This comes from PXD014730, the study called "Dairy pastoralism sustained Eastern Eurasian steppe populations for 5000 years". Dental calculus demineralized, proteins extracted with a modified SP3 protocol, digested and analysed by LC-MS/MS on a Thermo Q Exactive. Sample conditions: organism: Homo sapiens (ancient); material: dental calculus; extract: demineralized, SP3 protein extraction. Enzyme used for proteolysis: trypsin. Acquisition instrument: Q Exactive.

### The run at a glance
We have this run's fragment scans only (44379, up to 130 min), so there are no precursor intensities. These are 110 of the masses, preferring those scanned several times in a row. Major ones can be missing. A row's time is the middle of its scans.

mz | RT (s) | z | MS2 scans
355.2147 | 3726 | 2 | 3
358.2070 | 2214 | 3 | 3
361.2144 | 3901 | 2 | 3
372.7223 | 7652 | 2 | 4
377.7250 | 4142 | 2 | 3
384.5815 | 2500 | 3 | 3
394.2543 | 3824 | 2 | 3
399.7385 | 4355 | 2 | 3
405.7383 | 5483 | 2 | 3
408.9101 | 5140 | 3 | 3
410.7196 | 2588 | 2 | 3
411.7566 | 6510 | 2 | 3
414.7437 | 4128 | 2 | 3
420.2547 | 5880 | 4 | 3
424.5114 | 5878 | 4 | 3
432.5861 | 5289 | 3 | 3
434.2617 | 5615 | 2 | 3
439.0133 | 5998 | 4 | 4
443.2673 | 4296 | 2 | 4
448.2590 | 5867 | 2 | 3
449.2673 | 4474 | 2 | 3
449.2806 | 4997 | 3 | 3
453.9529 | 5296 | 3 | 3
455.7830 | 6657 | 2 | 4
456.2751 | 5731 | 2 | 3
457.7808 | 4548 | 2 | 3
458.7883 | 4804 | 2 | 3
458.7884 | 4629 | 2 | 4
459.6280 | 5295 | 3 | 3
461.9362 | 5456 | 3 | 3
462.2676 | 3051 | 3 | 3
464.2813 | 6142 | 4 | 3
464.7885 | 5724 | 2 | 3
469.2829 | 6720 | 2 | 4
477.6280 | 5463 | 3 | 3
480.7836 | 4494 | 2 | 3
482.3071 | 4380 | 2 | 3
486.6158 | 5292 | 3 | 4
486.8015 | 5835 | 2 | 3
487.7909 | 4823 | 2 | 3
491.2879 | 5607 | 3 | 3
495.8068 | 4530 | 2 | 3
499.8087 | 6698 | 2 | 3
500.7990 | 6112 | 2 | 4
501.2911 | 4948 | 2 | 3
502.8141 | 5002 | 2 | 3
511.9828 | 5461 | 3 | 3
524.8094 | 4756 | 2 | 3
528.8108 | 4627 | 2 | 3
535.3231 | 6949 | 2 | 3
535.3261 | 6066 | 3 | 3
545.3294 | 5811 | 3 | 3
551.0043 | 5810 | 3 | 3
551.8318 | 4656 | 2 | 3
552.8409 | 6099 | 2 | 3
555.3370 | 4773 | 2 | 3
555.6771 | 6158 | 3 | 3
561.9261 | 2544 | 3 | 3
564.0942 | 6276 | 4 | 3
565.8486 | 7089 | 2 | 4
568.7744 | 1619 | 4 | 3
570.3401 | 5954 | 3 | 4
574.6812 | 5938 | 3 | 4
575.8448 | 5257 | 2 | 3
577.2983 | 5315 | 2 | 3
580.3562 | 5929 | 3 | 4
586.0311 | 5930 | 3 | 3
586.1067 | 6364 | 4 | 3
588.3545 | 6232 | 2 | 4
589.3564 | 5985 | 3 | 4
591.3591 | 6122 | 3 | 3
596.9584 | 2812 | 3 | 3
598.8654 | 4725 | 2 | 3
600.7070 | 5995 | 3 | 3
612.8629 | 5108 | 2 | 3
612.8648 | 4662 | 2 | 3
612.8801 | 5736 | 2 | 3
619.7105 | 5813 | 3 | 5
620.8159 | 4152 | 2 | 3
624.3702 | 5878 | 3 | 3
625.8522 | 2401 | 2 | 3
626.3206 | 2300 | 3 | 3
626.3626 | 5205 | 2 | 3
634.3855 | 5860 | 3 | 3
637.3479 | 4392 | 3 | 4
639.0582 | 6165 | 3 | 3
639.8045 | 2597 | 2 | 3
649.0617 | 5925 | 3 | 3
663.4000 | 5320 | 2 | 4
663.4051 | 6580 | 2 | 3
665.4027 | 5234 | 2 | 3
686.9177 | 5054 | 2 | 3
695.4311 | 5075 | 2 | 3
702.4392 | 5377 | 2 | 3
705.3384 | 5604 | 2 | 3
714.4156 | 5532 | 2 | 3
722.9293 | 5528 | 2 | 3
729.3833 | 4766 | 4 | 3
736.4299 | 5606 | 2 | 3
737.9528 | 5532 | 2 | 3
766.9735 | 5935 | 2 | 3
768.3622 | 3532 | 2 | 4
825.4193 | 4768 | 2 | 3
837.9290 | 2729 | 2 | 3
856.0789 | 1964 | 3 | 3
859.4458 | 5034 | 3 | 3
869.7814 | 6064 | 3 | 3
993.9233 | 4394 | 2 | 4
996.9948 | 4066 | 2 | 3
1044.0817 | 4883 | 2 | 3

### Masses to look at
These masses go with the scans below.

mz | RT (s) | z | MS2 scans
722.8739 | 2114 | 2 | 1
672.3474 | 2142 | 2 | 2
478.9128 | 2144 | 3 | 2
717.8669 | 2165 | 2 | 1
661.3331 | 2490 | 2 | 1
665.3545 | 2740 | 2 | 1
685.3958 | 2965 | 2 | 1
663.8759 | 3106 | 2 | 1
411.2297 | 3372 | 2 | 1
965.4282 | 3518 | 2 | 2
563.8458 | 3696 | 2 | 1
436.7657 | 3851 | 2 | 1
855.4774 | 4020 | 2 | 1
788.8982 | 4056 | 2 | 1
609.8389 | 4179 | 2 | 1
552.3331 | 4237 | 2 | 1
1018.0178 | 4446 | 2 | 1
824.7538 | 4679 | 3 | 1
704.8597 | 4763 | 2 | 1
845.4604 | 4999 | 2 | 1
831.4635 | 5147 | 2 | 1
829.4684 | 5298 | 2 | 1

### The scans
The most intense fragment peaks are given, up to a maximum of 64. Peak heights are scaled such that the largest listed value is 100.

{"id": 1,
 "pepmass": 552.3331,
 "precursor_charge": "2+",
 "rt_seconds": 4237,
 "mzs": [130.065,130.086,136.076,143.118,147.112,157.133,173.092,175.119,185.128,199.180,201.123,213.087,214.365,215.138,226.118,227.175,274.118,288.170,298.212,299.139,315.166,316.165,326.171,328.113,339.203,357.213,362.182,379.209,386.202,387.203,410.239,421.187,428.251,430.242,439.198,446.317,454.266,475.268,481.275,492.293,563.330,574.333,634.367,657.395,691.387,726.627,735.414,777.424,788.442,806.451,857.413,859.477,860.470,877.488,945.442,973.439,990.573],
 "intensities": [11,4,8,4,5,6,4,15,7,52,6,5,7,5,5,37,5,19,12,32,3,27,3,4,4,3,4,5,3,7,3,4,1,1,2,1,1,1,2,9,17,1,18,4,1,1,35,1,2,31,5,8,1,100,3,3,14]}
ID: ILAATAALFGR (99%)
Peak annotations:
| m/z | ion |
|---|---|
| 877.488 | y(9) |
| 199.180 | a(2) |
| 227.175 | b(2) |
| 735.414 | y(7) |
| 806.451 | y(8) |
| 634.367 | y(6) |
| 563.330 | y(5) |
| 175.119 | y(1) |
| 990.573 | y(10) |
| 298.212 | b(3) |
| 492.293 | y(4) |
| 859.477 | y(9)-18 |
| 185.128 | internal LA |
| 157.133 | internal LA-28 |
| 379.209 | y(3) |
| 362.182 | y(3)-17 |
| 173.092 | internal AT |
| 357.213 | internal LAAT |
| 315.166 | internal AATA |
| 788.442 | y(8)-18 |
| 475.268 | y(4)-17 |
| 430.242 | y(9)-18^2+ |

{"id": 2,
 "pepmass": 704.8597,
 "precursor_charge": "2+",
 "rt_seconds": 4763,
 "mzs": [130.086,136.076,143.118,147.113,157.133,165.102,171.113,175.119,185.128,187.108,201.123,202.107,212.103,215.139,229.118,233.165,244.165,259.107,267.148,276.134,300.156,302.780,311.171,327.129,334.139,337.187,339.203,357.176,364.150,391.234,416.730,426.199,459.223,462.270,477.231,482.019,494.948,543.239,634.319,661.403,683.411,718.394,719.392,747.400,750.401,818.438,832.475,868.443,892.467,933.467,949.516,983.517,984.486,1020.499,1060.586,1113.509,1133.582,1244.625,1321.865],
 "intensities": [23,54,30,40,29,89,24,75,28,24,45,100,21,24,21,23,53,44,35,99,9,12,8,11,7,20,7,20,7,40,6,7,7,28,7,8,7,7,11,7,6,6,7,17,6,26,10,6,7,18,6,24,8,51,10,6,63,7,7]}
ID: FQLSDALGN[Deamidated]AFPK (95%)
Peak annotations:
| m/z | ion |
|---|---|
| 276.134 | b(2) |
| 1133.582 | y(11) |
| 244.165 | y(2) |
| 1020.499 | y(10) |
| 259.107 | b(2)-17 |
| 147.113 | y(1) |
| 391.234 | y(3) |
| 462.270 | y(4) |
| 818.438 | y(8) |
| 130.086 | y(1)-17 |
| 357.176 | internal DALG |
| 933.467 | y(9) |
| 747.400 | y(7) |
| 634.319 | y(6) |
| 300.156 | internal DAL |
| 1244.625 | y(12)-17 |
| 334.139 | internal N[Deamidated]AF |
| 459.223 | b(4)-17 |

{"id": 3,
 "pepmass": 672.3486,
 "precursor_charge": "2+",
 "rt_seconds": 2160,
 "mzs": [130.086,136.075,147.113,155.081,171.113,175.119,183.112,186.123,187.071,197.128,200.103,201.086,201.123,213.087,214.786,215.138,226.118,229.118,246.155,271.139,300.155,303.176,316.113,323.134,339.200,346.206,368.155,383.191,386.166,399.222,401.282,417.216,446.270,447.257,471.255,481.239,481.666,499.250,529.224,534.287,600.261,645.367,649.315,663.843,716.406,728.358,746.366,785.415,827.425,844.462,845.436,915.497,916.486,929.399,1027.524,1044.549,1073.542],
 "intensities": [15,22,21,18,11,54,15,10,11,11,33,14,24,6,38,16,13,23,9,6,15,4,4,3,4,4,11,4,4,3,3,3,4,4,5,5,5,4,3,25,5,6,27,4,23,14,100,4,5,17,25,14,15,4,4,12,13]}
ID: LDAEAQAQATVAR (98%)
Peak annotations:
| m/z | ion |
|---|---|
| 175.119 | y(1) |
| 201.123 | a(2) |
| 229.118 | b(2) |
| 716.406 | y(7) |
| 844.462 | y(8) |
| 300.155 | b(3) |
| 915.497 | y(9) |
| 1044.549 | y(10) |
| 246.155 | y(2) |
| 271.139 | internal AQA |
| 645.367 | y(6) |
| 446.270 | y(4) |
| 316.113 | internal DAE |
| 1027.524 | y(10)-17 |

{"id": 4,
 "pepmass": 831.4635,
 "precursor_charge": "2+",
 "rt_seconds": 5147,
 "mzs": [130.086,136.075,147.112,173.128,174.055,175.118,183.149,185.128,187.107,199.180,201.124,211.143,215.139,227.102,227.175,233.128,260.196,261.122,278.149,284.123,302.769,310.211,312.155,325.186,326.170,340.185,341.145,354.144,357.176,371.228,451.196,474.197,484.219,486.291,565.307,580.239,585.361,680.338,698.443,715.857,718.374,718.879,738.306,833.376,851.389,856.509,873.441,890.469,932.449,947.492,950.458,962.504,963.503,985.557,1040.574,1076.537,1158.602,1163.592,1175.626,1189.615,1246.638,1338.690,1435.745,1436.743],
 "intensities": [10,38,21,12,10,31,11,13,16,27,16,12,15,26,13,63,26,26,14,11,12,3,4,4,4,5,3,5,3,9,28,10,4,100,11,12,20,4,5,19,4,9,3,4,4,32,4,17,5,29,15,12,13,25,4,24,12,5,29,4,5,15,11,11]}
ID: LLPYW[Trp->Kynurenin]EGTIVPEIK (90%)
Peak annotations:
| m/z | ion |
|---|---|
| 486.291 | y(4) |
| 233.128 | internal PY-28 |
| 136.075 | Y immonium |
| 856.509 | y(8) |
| 1175.626 | y(10) |
| 451.196 | internal PYW[Trp->Kynurenin] |
| 199.180 | a(2) |
| 261.122 | internal PY |
| 227.102 | internal PE |
| 260.196 | y(2) |
| 985.557 | y(9) |
| 147.112 | y(1) |
| 585.361 | y(5) |
| 215.139 | internal TI |
| 1338.690 | y(11) |
| 227.175 | b(2) |
| 211.143 | internal LP |
| 580.239 | internal PYW[Trp->Kynurenin]E |
| 1436.743 | y(12) isotope |
| 1435.745 | y(12) |
| 183.149 | internal LP-28 |
| 130.086 | y(1)-17 |
| 371.228 | y(3)-18 |
| 340.185 | internal PEI |
| 354.144 | internal YW[Trp->Kynurenin] |
| 698.443 | y(6) |
| 326.170 | internal VPE |
| 718.374 | y(12)^2+ |
| 310.211 | internal IVP |
| 738.306 | internal PYW[Trp->Kynurenin]EGT |

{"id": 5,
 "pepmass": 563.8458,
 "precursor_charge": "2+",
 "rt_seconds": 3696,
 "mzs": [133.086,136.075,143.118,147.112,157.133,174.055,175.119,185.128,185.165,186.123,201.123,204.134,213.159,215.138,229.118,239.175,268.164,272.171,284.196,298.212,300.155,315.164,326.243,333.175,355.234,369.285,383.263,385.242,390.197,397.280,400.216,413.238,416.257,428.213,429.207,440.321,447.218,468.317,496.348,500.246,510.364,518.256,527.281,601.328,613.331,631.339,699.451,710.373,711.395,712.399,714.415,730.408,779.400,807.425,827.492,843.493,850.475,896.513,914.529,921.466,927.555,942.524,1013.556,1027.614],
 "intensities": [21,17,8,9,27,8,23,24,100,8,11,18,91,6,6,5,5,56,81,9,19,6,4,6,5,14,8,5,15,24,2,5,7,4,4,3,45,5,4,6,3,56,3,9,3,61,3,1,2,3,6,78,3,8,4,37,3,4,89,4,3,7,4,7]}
ID: VLAIVLAGGEGK (99%)
Peak annotations:
| m/z | ion |
|---|---|
| 185.165 | a(2) |
| 213.159 | b(2) |
| 914.529 | y(10) |
| 284.196 | b(3) |
| 730.408 | y(8) |
| 631.339 | y(7) |
| 518.256 | y(6) |
| 447.218 | y(5) |
| 843.493 | y(9) |
| 157.133 | internal LA-28 |
| 185.128 | internal LA |
| 397.280 | b(4) |
| 204.134 | y(2) |
| 390.197 | y(4) |
| 369.285 | a(4) |
| 147.112 | y(1) |
| 298.212 | internal LAI |
| 186.123 | y(2)-18 |
| 1027.614 | y(11) |
| 315.164 | y(3)-18 |
| 500.246 | y(6)-18 |
| 333.175 | y(3) |
| 496.348 | b(5) |
| 429.207 | y(5)-18 |
| 326.243 | internal IVL |
| 896.513 | y(10)-18 |
| 712.399 | y(8)-18 |
| 613.331 | y(7)-18 |

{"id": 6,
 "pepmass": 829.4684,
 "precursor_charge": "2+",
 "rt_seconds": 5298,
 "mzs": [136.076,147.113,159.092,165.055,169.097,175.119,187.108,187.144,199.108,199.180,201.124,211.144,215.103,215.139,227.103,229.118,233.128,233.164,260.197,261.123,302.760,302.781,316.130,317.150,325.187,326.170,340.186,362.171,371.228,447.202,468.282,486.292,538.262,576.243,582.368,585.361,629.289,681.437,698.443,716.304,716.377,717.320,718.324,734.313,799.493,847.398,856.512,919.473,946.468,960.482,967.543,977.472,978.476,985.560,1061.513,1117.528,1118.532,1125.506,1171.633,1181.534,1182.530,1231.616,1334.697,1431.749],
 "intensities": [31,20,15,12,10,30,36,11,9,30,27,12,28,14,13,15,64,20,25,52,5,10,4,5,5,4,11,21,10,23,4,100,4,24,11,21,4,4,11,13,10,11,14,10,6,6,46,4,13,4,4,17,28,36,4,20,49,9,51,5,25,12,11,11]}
Against scan 4, this peptide measures about 3.99 Da lighter. Recurring here: scan 4's y(1), y(2), y(4), y(5), y(6), y(8) and y(9). Shifted by that mass, divided by the ion's charge: that scan's y(10) to 1171.633, y(11) to 1334.697, y(12) to 1431.749, y(12)^2+ to 716.377.
ID: LLPYWEGTIVPEIK (99%)
Peak annotations:
| m/z | ion |
|---|---|
| 486.292 | y(4) |
| 1171.633 | y(10) |
| 856.512 | y(8) |
| 985.560 | y(9) |
| 136.076 | Y immonium |
| 199.180 | a(2) |
| 260.197 | y(2) |
| 576.243 | internal PYWE |
| 447.202 | internal PYW |
| 585.361 | y(5) |
| 147.113 | y(1) |
| 159.092 | W immonium |
| 1334.697 | y(11) |
| 698.443 | y(6) |
| 340.186 | internal PEI |
| 1431.749 | y(12) |
| 734.313 | internal PYWEGT |
| 371.228 | y(3)-18 |
| 716.377 | y(12)^2+ |
| 799.493 | y(7) |
| 468.282 | y(4)-18 |
| 326.170 | internal VPE |
| 960.482 | b(8) |
| 967.543 | y(9)-18 |

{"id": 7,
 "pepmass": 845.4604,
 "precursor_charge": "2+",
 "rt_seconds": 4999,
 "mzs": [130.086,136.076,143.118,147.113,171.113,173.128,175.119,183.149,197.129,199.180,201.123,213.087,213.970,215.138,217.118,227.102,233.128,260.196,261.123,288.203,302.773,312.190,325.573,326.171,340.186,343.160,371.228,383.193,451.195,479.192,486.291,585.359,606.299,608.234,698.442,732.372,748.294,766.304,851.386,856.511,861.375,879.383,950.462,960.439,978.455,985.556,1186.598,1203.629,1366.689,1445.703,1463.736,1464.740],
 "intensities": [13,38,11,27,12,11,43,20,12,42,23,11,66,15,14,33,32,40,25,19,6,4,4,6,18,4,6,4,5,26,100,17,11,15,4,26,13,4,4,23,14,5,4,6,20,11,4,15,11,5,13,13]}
Relative to scan 6, this peptide measures about 31.98 Da heavier. The peaks in common include scan 6's y(1), y(2), y(4), y(5), y(6), y(8) and y(9). Moved by the same mass, divided by the ion's charge: scan 6's y(10) to 1203.629, y(11) to 1366.689, y(12) to 1463.736, y(12)^2+ to 732.372.
ID: LLPYW[Dioxidation]EGTIVPEIK (90%)
Peak annotations:
| m/z | ion |
|---|---|
| 486.291 | y(4) |
| 199.180 | a(2) |
| 260.196 | y(2) |
| 136.076 | Y immonium |
| 227.102 | internal PE |
| 233.128 | internal PY-28 |
| 147.113 | y(1) |
| 479.192 | internal PYW[Dioxidation] |
| 732.372 | y(12)^2+ |
| 261.123 | internal PY |
| 856.511 | y(8) |
| 340.186 | internal PEI |
| 585.359 | y(5) |
| 1203.629 | y(10) |
| 608.234 | internal PYW[Dioxidation]E |
| 215.138 | internal TI |
| 130.086 | y(1)-17 |
| 1464.740 | y(12) isotope |
| 1463.736 | y(12) |
| 197.129 | internal VP |
| 1366.689 | y(11) |
| 985.556 | y(9) |
| 326.171 | internal VPE |
| 371.228 | y(3)-18 |
| 766.304 | internal PYW[Dioxidation]EGT |
| 698.442 | y(6) |

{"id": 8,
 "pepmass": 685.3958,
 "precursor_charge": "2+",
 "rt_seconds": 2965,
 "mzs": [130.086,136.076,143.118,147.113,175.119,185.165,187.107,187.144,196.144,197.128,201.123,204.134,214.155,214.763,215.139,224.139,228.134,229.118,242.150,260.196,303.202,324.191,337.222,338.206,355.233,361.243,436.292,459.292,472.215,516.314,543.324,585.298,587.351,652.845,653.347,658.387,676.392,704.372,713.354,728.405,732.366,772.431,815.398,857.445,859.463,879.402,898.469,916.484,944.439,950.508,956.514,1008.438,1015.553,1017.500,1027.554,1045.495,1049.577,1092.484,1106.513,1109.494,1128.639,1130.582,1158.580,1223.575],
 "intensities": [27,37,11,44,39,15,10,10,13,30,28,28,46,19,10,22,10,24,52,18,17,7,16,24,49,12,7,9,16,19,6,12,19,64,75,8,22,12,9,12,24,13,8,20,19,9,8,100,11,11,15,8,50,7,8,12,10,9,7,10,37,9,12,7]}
ID: QLLVGANASGGVVGK (98%)
Peak annotations:
| m/z | ion |
|---|---|
| 916.484 | y(11) |
| 242.150 | b(2) |
| 1015.553 | y(12) |
| 355.233 | b(3) |
| 214.155 | a(2) |
| 147.113 | y(1) |
| 1128.639 | y(13) |
| 204.134 | y(2) |
| 130.086 | y(1)-17 |
| 338.206 | b(3)-17 |
| 224.139 | b(2)-18 |
| 676.392 | parent-18^2+ |
| 516.314 | y(6) |
| 859.463 | y(10) |
| 303.202 | y(3) |
| 337.222 | b(3)-18 |
| 950.508 | b(11)-18 |
| 228.134 | internal VGA |
| 1049.577 | b(12)-18 |
| 187.107 | y(2)-17 |
| 459.292 | y(5) |
| 898.469 | y(11)-18 |
| 436.292 | b(4)-18 |

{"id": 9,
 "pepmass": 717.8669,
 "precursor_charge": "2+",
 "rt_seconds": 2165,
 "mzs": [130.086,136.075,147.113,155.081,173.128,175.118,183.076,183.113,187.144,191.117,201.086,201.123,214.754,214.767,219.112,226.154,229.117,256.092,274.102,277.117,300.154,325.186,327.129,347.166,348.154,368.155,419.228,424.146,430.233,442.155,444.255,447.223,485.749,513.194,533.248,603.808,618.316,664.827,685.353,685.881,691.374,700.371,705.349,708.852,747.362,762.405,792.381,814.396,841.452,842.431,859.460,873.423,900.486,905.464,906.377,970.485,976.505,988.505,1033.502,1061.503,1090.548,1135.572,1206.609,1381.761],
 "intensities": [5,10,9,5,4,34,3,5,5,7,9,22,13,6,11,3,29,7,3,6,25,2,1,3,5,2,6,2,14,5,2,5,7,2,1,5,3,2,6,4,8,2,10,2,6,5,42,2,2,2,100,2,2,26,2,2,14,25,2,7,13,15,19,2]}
ID: VEAFEPASSVKDR (99%)
Peak annotations:
| m/z | ion |
|---|---|
| 859.460 | y(8) |
| 175.118 | y(1) |
| 229.117 | b(2) |
| 300.154 | b(3) |
| 988.505 | y(9) |
| 201.123 | a(2) |
| 1206.609 | y(11) |
| 1135.572 | y(10) |
| 430.233 | y(8)^2+ |
| 219.112 | internal AF |
| 201.086 | internal EA |
| 691.374 | y(6) |
| 485.749 | y(9)-18^2+ |
| 191.117 | internal AF-28 |
| 419.228 | a(4) |
| 277.117 | internal FE |
| 348.154 | internal EAF |
| 762.405 | y(7) |
| 447.223 | b(4) |
| 603.808 | y(11)^2+ |
| 183.076 | internal EA-18 |
| 708.852 | parent-18^2+ |
| 842.431 | y(8)-17 |
| 970.485 | y(9)-18 |
| 841.452 | y(8)-18 |

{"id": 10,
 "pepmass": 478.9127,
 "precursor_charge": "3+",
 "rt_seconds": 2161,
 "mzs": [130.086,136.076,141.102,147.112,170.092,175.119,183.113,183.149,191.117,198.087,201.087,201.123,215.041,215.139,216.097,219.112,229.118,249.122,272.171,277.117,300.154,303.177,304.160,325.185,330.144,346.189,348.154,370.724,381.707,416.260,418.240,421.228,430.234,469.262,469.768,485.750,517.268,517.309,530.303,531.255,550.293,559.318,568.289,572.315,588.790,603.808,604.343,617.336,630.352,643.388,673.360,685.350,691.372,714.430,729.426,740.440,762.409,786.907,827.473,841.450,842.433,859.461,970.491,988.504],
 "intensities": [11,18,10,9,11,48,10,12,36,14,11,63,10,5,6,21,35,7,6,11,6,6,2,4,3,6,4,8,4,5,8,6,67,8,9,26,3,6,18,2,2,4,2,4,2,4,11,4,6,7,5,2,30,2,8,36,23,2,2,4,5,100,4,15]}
Same neutral mass as scan 9, at another charge and at about the same time. Shared peaks include that scan's b(3), y(1), y(6), y(7), y(8), y(8)^2+, y(9) and y(11)^2+.
ID: VEAFEPASSVKDR (99%)
Peak annotations:
| m/z | ion |
|---|---|
| 859.461 | y(8) |
| 430.234 | y(8)^2+ |
| 201.123 | a(2) |
| 175.119 | y(1) |
| 191.117 | internal AF-28 |
| 229.118 | b(2) |
| 691.372 | y(6) |
| 485.750 | y(9)-18^2+ |
| 762.409 | y(7) |
| 219.112 | internal AF |
| 988.504 | y(9) |
| 201.087 | internal EA |
| 604.343 | y(5) |
| 277.117 | internal FE |
| 418.240 | y(3) |
| 249.122 | internal FE-28 |
| 517.309 | y(4) |
| 300.154 | b(3) |
| 346.189 | y(6)^2+ |
| 421.228 | y(8)-18^2+ |
| 842.433 | y(8)-17 |
| 673.360 | y(6)-18 |
| 970.491 | y(9)-18 |
| 381.707 | y(7)^2+ |
| 603.808 | y(11)^2+ |
| 348.154 | internal EAF |
| 841.450 | y(8)-18 |
| 330.144 | internal EAF-18 |
| 568.289 | y(10)^2+ |

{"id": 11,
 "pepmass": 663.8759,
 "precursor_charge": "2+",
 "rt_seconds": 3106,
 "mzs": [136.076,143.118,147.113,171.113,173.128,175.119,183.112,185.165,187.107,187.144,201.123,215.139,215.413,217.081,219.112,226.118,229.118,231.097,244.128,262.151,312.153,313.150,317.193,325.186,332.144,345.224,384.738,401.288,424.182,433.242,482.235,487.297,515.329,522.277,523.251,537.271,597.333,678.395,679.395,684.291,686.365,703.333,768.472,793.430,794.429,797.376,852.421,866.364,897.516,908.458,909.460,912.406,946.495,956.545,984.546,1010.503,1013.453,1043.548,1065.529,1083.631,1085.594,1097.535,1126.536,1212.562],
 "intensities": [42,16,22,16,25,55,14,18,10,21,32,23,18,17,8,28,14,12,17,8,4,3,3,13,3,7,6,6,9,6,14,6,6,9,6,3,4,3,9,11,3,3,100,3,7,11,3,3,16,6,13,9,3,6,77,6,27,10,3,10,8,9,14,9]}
ID: AATVSEPALAAVAR (95%)
Peak annotations:
| m/z | ion |
|---|---|
| 768.472 | y(8) |
| 984.546 | y(10) |
| 175.119 | y(1) |
| 226.118 | b(3)-18 |
| 244.128 | b(3) |
| 897.516 | y(9) |
| 325.186 | b(4)-18 |
| 345.224 | y(3) |
| 384.738 | y(8)^2+ |
| 487.297 | y(5) |

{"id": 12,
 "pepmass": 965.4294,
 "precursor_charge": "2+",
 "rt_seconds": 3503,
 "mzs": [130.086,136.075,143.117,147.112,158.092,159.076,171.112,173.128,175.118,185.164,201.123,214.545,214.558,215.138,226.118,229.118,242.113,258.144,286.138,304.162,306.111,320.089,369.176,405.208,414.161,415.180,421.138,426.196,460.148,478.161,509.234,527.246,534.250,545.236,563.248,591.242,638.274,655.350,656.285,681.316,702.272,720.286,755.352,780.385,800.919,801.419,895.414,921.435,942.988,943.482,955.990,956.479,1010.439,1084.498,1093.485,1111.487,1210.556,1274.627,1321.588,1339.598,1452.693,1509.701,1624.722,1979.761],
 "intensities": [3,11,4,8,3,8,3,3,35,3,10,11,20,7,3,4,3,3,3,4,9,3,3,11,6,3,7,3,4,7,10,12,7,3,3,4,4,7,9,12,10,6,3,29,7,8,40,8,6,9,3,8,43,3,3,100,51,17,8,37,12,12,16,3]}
ID: TGM[Oxidation]DGLEVTDDVFETER (99%)
Peak annotations:
| m/z | ion |
|---|---|
| 1111.487 | y(9) |
| 1210.556 | y(10) |
| 1010.439 | y(8) |
| 895.414 | y(7) |
| 1339.598 | y(11) |
| 175.118 | y(1) |
| 780.385 | y(6) |
| 1624.722 | y(14) |
| 527.246 | b(6)-64 |
| 681.316 | y(5) |
| 1452.693 | y(12) |
| 1509.701 | y(13) |
| 405.208 | y(3) |
| 201.123 | internal VT |
| 702.272 | b(7)-18 |
| 656.285 | b(7)-64 |
| 306.111 | b(3) |
| 1321.588 | y(11)-18 |
| 159.076 | b(2) |
| 534.250 | y(4) |
| 478.161 | b(5) |
| 421.138 | b(4) |
| 414.161 | b(5)-64 |
| 720.286 | b(7) |
| 591.242 | b(6) |
| 304.162 | y(2) |
| 143.117 | internal GL-28 |
| 460.148 | b(5)-18 |
| 229.118 | internal EV |
| 242.113 | b(3)-64 |
| 563.248 | a(6) |
| 755.352 | y(13)^2+ |
| 171.112 | internal GL |
| 320.089 | internal GM[Oxidation]D |
| 286.138 | internal DGL |
| 158.092 | y(1)-17 |
| 173.128 | internal VT-28 |
| 1093.485 | y(9)-18 |
| 415.180 | internal DGLE |

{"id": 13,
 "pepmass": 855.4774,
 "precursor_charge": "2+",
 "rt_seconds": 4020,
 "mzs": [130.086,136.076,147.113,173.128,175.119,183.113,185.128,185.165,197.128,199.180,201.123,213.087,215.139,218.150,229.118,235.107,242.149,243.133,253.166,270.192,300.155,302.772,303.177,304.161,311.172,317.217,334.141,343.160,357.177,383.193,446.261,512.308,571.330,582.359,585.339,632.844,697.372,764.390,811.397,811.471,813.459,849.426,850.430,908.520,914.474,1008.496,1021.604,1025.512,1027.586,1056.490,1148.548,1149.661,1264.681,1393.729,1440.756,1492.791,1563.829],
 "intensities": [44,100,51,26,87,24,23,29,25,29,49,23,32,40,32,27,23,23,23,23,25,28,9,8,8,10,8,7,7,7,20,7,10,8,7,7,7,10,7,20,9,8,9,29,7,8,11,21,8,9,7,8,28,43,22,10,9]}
ID: LRPEILGEIQN[Deamidated]EVAK (95%)
Peak annotations:
| m/z | ion |
|---|---|
| 147.113 | y(1) |
| 201.123 | y(2)-17 |
| 130.086 | y(1)-17 |
| 1393.729 | b(12) |
| 218.150 | y(2) |
| 908.520 | b(8) |
| 1264.681 | b(11) |
| 300.155 | internal LGE |
| 253.166 | b(2)-17 |
| 270.192 | b(2) |
| 1440.756 | y(13) |
| 446.261 | y(4) |
| 1021.604 | b(9) |
| 1492.791 | b(13) |
| 317.217 | y(3) |
| 1563.829 | b(14) |
| 1149.661 | b(10) |
| 632.844 | b(11)^2+ |
| 697.372 | b(12)^2+ |
| 357.177 | internal IQN[Deamidated] |

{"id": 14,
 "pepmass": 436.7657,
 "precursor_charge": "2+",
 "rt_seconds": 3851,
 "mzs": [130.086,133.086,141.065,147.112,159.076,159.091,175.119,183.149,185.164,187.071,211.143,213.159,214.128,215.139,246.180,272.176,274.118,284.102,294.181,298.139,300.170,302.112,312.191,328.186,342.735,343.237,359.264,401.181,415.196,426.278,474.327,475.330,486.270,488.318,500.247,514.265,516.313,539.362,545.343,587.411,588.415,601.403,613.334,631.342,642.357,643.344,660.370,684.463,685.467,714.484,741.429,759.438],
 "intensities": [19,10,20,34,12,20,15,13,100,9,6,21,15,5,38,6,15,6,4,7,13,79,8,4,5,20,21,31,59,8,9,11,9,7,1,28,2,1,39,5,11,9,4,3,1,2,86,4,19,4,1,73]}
ID: IVDWLVK (99%)
Peak annotations:
| m/z | ion |
|---|---|
| 185.164 | a(2) |
| 660.370 | y(5) |
| 302.112 | internal DW |
| 759.438 | y(6) |
| 415.196 | internal DWL |
| 545.343 | y(4) |
| 246.180 | y(2) |
| 147.112 | y(1) |
| 401.181 | internal VDW |
| 514.265 | b(4) |
| 213.159 | b(2) |
| 359.264 | y(3) |
| 159.091 | W immonium |
| 130.086 | y(1)-17 |
| 274.118 | internal DW-28 |
| 300.170 | internal WL |
| 486.270 | a(4) |
| 272.176 | internal WL-28 |
| 328.186 | b(3) |
| 643.344 | y(5)-17 |
| 642.357 | y(5)-18 |
| 741.429 | y(6)-18 |

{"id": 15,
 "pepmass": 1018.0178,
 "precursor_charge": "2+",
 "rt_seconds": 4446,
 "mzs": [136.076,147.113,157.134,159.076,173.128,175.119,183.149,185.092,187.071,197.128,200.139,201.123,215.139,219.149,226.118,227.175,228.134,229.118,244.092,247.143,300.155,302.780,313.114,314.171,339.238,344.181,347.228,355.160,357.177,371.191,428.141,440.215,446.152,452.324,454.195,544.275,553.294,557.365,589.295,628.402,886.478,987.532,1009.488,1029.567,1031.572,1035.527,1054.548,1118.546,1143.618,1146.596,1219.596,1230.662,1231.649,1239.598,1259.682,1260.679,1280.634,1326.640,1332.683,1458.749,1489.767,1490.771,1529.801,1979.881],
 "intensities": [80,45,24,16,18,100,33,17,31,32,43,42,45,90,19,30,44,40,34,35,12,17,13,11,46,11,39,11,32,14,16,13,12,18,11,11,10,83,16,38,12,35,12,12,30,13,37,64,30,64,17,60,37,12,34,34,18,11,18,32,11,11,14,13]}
ID: no peptide assigned

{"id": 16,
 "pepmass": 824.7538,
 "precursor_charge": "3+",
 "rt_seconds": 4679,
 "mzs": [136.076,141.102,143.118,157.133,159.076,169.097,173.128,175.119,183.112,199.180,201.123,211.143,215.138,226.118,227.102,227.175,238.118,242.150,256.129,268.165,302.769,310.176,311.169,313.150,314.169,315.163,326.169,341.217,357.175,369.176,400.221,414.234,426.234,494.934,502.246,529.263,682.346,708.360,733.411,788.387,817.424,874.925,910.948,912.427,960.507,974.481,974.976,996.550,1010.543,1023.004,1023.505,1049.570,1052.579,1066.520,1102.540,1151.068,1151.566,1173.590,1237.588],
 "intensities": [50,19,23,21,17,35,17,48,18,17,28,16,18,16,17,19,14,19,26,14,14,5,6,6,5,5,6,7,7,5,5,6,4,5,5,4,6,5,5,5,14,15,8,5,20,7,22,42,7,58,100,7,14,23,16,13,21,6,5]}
ID: GLPASPGAAVGEVVFDADTAAERGGR via the M+2 peak (90%)
Peak annotations:
| m/z | ion |
|---|---|
| 1023.505 | y(21)^2+ isotope |
| 1023.004 | y(21)^2+ |
| 175.119 | y(1) |
| 256.129 | internal PAS |
| 143.118 | a(2) |
| 1066.520 | y(22)^2+ |
| 974.976 | y(20)^2+ isotope |
| 242.150 | internal AAV |
| 226.118 | internal PGA |
| 874.925 | y(17)^2+ |
| 817.424 | y(8) |
| 238.118 | internal PAS-18 |
| 268.165 | b(3) |
| 357.175 | internal AVGE |
| 974.481 | y(20)^2+ |
| 313.150 | internal ASPG |
| 314.169 | y(6)-18^2+ |
| 502.246 | y(10)^2+ |
| 426.234 | b(5) |

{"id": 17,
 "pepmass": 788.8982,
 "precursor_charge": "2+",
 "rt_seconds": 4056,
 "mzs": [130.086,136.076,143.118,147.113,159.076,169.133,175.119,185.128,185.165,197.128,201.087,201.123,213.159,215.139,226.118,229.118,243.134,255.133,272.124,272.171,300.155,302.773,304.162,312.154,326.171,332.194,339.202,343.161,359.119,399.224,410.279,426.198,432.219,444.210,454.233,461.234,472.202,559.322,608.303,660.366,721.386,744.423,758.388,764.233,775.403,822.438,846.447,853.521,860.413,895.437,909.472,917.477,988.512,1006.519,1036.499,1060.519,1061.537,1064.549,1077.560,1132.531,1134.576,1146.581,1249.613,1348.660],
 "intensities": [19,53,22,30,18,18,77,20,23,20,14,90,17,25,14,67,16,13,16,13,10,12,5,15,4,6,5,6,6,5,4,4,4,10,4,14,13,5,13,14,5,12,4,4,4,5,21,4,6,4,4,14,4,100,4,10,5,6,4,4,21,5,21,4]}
ID: DLVDGAPSTIFENAK (99%)
Peak annotations:
| m/z | ion |
|---|---|
| 1006.519 | y(9) |
| 201.123 | a(2) |
| 229.118 | b(2) |
| 147.113 | y(1) |
| 215.139 | internal TI |
| 185.165 | internal LV-28 |
| 1134.576 | y(11) |
| 1249.613 | y(12) |
| 197.128 | internal TI-18 |
| 130.086 | y(1)-17 |
| 213.159 | internal LV |
| 272.124 | internal VDG |
| 461.234 | y(4) |
| 226.118 | internal GAP |
| 608.303 | y(5) |
| 1060.519 | y(10)-17 |
| 444.210 | y(4)-17 |
| 332.194 | y(3) |
| 343.161 | internal VDGA |
| 721.386 | y(6) |
| 399.224 | internal PSTI |
| 822.438 | y(7) |
| 1077.560 | y(10) |
| 988.512 | y(9)-18 |
| 1348.660 | y(13) |
| 909.472 | y(8) |

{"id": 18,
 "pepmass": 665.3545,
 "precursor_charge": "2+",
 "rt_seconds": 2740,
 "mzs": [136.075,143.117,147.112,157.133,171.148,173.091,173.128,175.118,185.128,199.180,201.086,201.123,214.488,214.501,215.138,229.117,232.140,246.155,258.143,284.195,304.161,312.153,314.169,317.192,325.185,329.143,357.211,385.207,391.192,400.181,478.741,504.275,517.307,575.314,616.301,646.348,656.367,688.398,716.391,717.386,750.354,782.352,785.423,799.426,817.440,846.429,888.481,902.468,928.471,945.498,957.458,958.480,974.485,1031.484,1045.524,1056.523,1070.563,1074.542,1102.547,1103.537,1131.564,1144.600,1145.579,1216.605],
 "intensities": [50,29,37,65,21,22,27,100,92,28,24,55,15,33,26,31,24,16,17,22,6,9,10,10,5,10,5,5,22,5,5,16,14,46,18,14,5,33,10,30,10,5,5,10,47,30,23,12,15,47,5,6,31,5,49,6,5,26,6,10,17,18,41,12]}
ID: LAAEQEIAISER (99%)
Peak annotations:
| m/z | ion |
|---|---|
| 175.118 | y(1) |
| 185.128 | b(2) |
| 157.133 | a(2) |
| 201.123 | internal IS |
| 817.440 | y(7) |
| 945.498 | y(8) |
| 575.314 | y(5) |
| 1145.579 | y(10) |
| 688.398 | y(6) |
| 173.128 | internal IS-28 |
| 1074.542 | y(9) |
| 201.086 | internal AE |
| 391.192 | y(3) |
| 173.091 | internal AE-28 |
| 504.275 | y(4) |
| 928.471 | y(8)-17 |
| 1216.605 | y(11) |
| 314.169 | internal EIA |
| 329.143 | internal AEQ |
| 799.426 | y(7)-18 |
| 304.161 | y(2) |
| 1056.523 | y(9)-18 |
| 385.207 | b(4) |
| 400.181 | internal AAEQ |
| 357.211 | a(4) |

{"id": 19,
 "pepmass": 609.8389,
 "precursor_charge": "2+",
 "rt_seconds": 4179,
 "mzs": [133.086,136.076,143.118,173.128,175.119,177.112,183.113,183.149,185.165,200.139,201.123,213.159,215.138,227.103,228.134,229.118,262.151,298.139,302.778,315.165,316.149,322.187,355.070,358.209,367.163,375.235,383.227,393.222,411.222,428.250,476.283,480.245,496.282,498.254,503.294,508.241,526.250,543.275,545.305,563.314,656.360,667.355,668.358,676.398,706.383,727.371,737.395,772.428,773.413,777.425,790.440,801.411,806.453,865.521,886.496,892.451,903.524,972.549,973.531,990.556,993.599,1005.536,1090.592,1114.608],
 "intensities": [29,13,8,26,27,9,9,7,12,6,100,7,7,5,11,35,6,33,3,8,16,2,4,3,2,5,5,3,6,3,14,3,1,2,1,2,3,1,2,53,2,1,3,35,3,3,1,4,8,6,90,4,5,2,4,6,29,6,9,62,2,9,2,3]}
ID: DLSLNLSTLSR (99%)
Peak annotations:
| m/z | ion |
|---|---|
| 201.123 | a(2) |
| 790.440 | y(7) |
| 990.556 | y(9) |
| 563.314 | y(5) |
| 676.398 | y(6) |
| 229.118 | b(2) |
| 298.139 | b(3)-18 |
| 903.524 | y(8) |
| 175.119 | y(1) |
| 316.149 | b(3) |
| 476.283 | y(4) |
| 228.134 | internal LN |
| 973.531 | y(9)-17 |
| 315.165 | internal SLN |
| 773.413 | y(7)-17 |
| 215.138 | internal TL |
| 262.151 | y(2) |
| 200.139 | internal LN-28 |
| 972.549 | y(9)-18 |
| 411.222 | b(4)-18 |
| 375.235 | y(3) |
| 886.496 | y(8)-17 |
| 772.428 | y(7)-18 |
| 358.209 | y(3)-17 |
| 428.250 | internal LSLN |
| 526.250 | b(5)-17 |
| 545.305 | y(5)-18 |
| 656.360 | b(6) |
| 543.275 | b(5) |

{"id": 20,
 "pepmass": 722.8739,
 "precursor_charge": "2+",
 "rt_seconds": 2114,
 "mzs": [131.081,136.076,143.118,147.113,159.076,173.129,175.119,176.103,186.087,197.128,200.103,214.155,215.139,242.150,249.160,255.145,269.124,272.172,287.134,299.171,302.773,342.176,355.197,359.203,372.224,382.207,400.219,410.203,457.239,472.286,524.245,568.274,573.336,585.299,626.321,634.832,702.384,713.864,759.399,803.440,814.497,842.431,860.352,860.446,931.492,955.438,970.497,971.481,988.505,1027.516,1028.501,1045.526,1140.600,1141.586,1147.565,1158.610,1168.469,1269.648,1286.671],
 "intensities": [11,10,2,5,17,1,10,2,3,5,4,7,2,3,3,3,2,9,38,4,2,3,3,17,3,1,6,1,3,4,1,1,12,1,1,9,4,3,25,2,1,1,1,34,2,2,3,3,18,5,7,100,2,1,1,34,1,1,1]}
ID: SAQIGQTGETISPR (99%)
Peak annotations:
| m/z | ion |
|---|---|
| 1045.526 | y(10) |
| 287.134 | b(3) |
| 860.446 | y(8) |
| 1158.610 | y(11) |
| 759.399 | y(7) |
| 988.505 | y(9) |
| 359.203 | y(3) |
| 159.076 | b(2) |
| 573.336 | y(5) |
| 131.081 | a(2) |
| 175.119 | y(1) |
| 272.172 | y(2) |
| 634.832 | y(12)-18^2+ |
| 214.155 | internal QI-28 |
| 1028.501 | y(10)-17 |
| 400.219 | b(4) |
| 1027.516 | y(10)-18 |
| 197.128 | internal TI-18 |
| 702.384 | y(6) |
| 200.103 | internal AQ |
| 299.171 | internal QIG |
| 472.286 | y(4) |
| 971.481 | y(9)-17 |
| 457.239 | b(5) |
| 242.150 | internal QI |
| 372.224 | a(4) |
| 255.145 | y(2)-17 |
| 186.087 | internal GQ |
| 713.864 | parent-18^2+ |
| 970.497 | y(9)-18 |
| 342.176 | y(3)-17 |
| 215.139 | internal TI |
| 269.124 | b(3)-18 |
| 1140.600 | y(11)-18 |
| 955.438 | b(10)-18 |
| 842.431 | y(8)-18 |
| 1141.586 | y(11)-17 |
| 568.274 | b(6)-17 |
| 1269.648 | y(12)-17 |
| 1286.671 | y(12) |
| 585.299 | b(6) |
| 382.207 | b(4)-18 |

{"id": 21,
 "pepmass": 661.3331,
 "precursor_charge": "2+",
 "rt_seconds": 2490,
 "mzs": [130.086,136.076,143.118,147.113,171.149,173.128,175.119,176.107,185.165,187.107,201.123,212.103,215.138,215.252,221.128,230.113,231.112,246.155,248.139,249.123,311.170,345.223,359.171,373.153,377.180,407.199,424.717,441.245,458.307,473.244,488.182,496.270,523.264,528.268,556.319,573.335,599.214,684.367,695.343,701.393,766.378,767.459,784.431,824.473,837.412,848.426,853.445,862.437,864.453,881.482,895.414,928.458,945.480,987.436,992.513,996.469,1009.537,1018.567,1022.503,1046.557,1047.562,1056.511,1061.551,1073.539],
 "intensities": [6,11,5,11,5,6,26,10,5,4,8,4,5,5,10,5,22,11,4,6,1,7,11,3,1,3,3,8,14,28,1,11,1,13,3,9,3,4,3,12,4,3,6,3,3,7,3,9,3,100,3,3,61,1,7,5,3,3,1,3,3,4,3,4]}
ID: FTQPM[Oxidation]QDLVAR (99%)
Peak annotations:
| m/z | ion |
|---|---|
| 881.482 | y(8)-64 |
| 945.480 | y(8) |
| 473.244 | y(8)^2+ |
| 175.119 | y(1) |
| 231.112 | b(2)-18 |
| 458.307 | y(4) |
| 528.268 | y(9)-18^2+ |
| 701.393 | y(6) |
| 359.171 | b(3)-18 |
| 246.155 | y(2) |
| 221.128 | a(2) |
| 573.335 | y(5) |
| 441.245 | y(8)-64^2+ |
| 848.426 | y(7) |
| 345.223 | y(3) |
| 784.431 | y(7)-64 |
| 249.123 | b(2) |
| 230.113 | internal TQ |
| 212.103 | internal TQ-18 |
| 1073.539 | y(9) |
| 1056.511 | y(9)-17 |
| 684.367 | y(6)-17 |
| 1009.537 | y(9)-64 |
| 928.458 | y(8)-17 |
| 373.153 | internal QPM[Oxidation] |
| 424.717 | y(7)^2+ |
| 377.180 | b(3) |
| 488.182 | internal PM[Oxidation]QD |

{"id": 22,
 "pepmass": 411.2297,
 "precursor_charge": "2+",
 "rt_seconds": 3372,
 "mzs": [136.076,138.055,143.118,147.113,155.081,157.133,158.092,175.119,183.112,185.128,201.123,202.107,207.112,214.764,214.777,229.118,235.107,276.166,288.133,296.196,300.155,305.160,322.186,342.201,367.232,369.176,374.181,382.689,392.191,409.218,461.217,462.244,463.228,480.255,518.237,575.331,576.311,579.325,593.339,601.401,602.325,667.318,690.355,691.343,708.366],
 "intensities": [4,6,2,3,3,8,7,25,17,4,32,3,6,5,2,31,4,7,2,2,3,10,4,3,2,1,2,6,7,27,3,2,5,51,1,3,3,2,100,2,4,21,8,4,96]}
ID: IDLASFR (99%)
Peak annotations:
| m/z | ion |
|---|---|
| 593.339 | y(5) |
| 708.366 | y(6) |
| 480.255 | y(4) |
| 201.123 | a(2) |
| 229.118 | b(2) |
| 409.218 | y(3) |
| 175.119 | y(1) |
| 305.160 | y(2)-17 |
| 690.355 | y(6)-18 |
| 157.133 | internal LA-28 |
| 392.191 | y(3)-17 |
| 158.092 | y(1)-17 |
| 207.112 | internal SF-28 |
| 463.228 | y(4)-17 |
| 235.107 | internal SF |
| 322.186 | y(2) |
| 185.128 | internal LA |
| 691.343 | y(6)-17 |
| 300.155 | internal DLA |
| 575.331 | y(5)-18 |
| 576.311 | y(5)-17 |
| 342.201 | b(3) |
| 462.244 | y(4)-18 |

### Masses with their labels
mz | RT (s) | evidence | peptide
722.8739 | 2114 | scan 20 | SAQIGQTGETISPR
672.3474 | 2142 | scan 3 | LDAEAQAQATVAR
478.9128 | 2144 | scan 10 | VEAFEPASSVKDR
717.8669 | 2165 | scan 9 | VEAFEPASSVKDR
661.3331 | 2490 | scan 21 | FTQPM[Oxidation]QDLVAR
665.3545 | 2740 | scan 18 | LAAEQEIAISER
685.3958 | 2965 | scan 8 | QLLVGANASGGVVGK
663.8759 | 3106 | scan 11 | AATVSEPALAAVAR
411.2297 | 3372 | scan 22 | IDLASFR
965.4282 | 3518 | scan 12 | TGM[Oxidation]DGLEVTDDVFETER
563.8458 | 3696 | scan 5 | VLAIVLAGGEGK
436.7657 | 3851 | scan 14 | IVDWLVK
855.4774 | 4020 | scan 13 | LRPEILGEIQN[Deamidated]EVAK
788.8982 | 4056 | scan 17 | DLVDGAPSTIFENAK
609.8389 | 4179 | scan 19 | DLSLNLSTLSR
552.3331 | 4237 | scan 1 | ILAATAALFGR
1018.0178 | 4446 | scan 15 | no label
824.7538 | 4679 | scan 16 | GLPASPGAAVGEVVFDADTAAERGGR via the M+2 peak
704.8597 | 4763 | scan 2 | FQLSDALGN[Deamidated]AFPK
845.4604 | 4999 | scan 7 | LLPYW[Dioxidation]EGTIVPEIK
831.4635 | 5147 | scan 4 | LLPYW[Trp->Kynurenin]EGTIVPEIK
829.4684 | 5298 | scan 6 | LLPYWEGTIVPEIK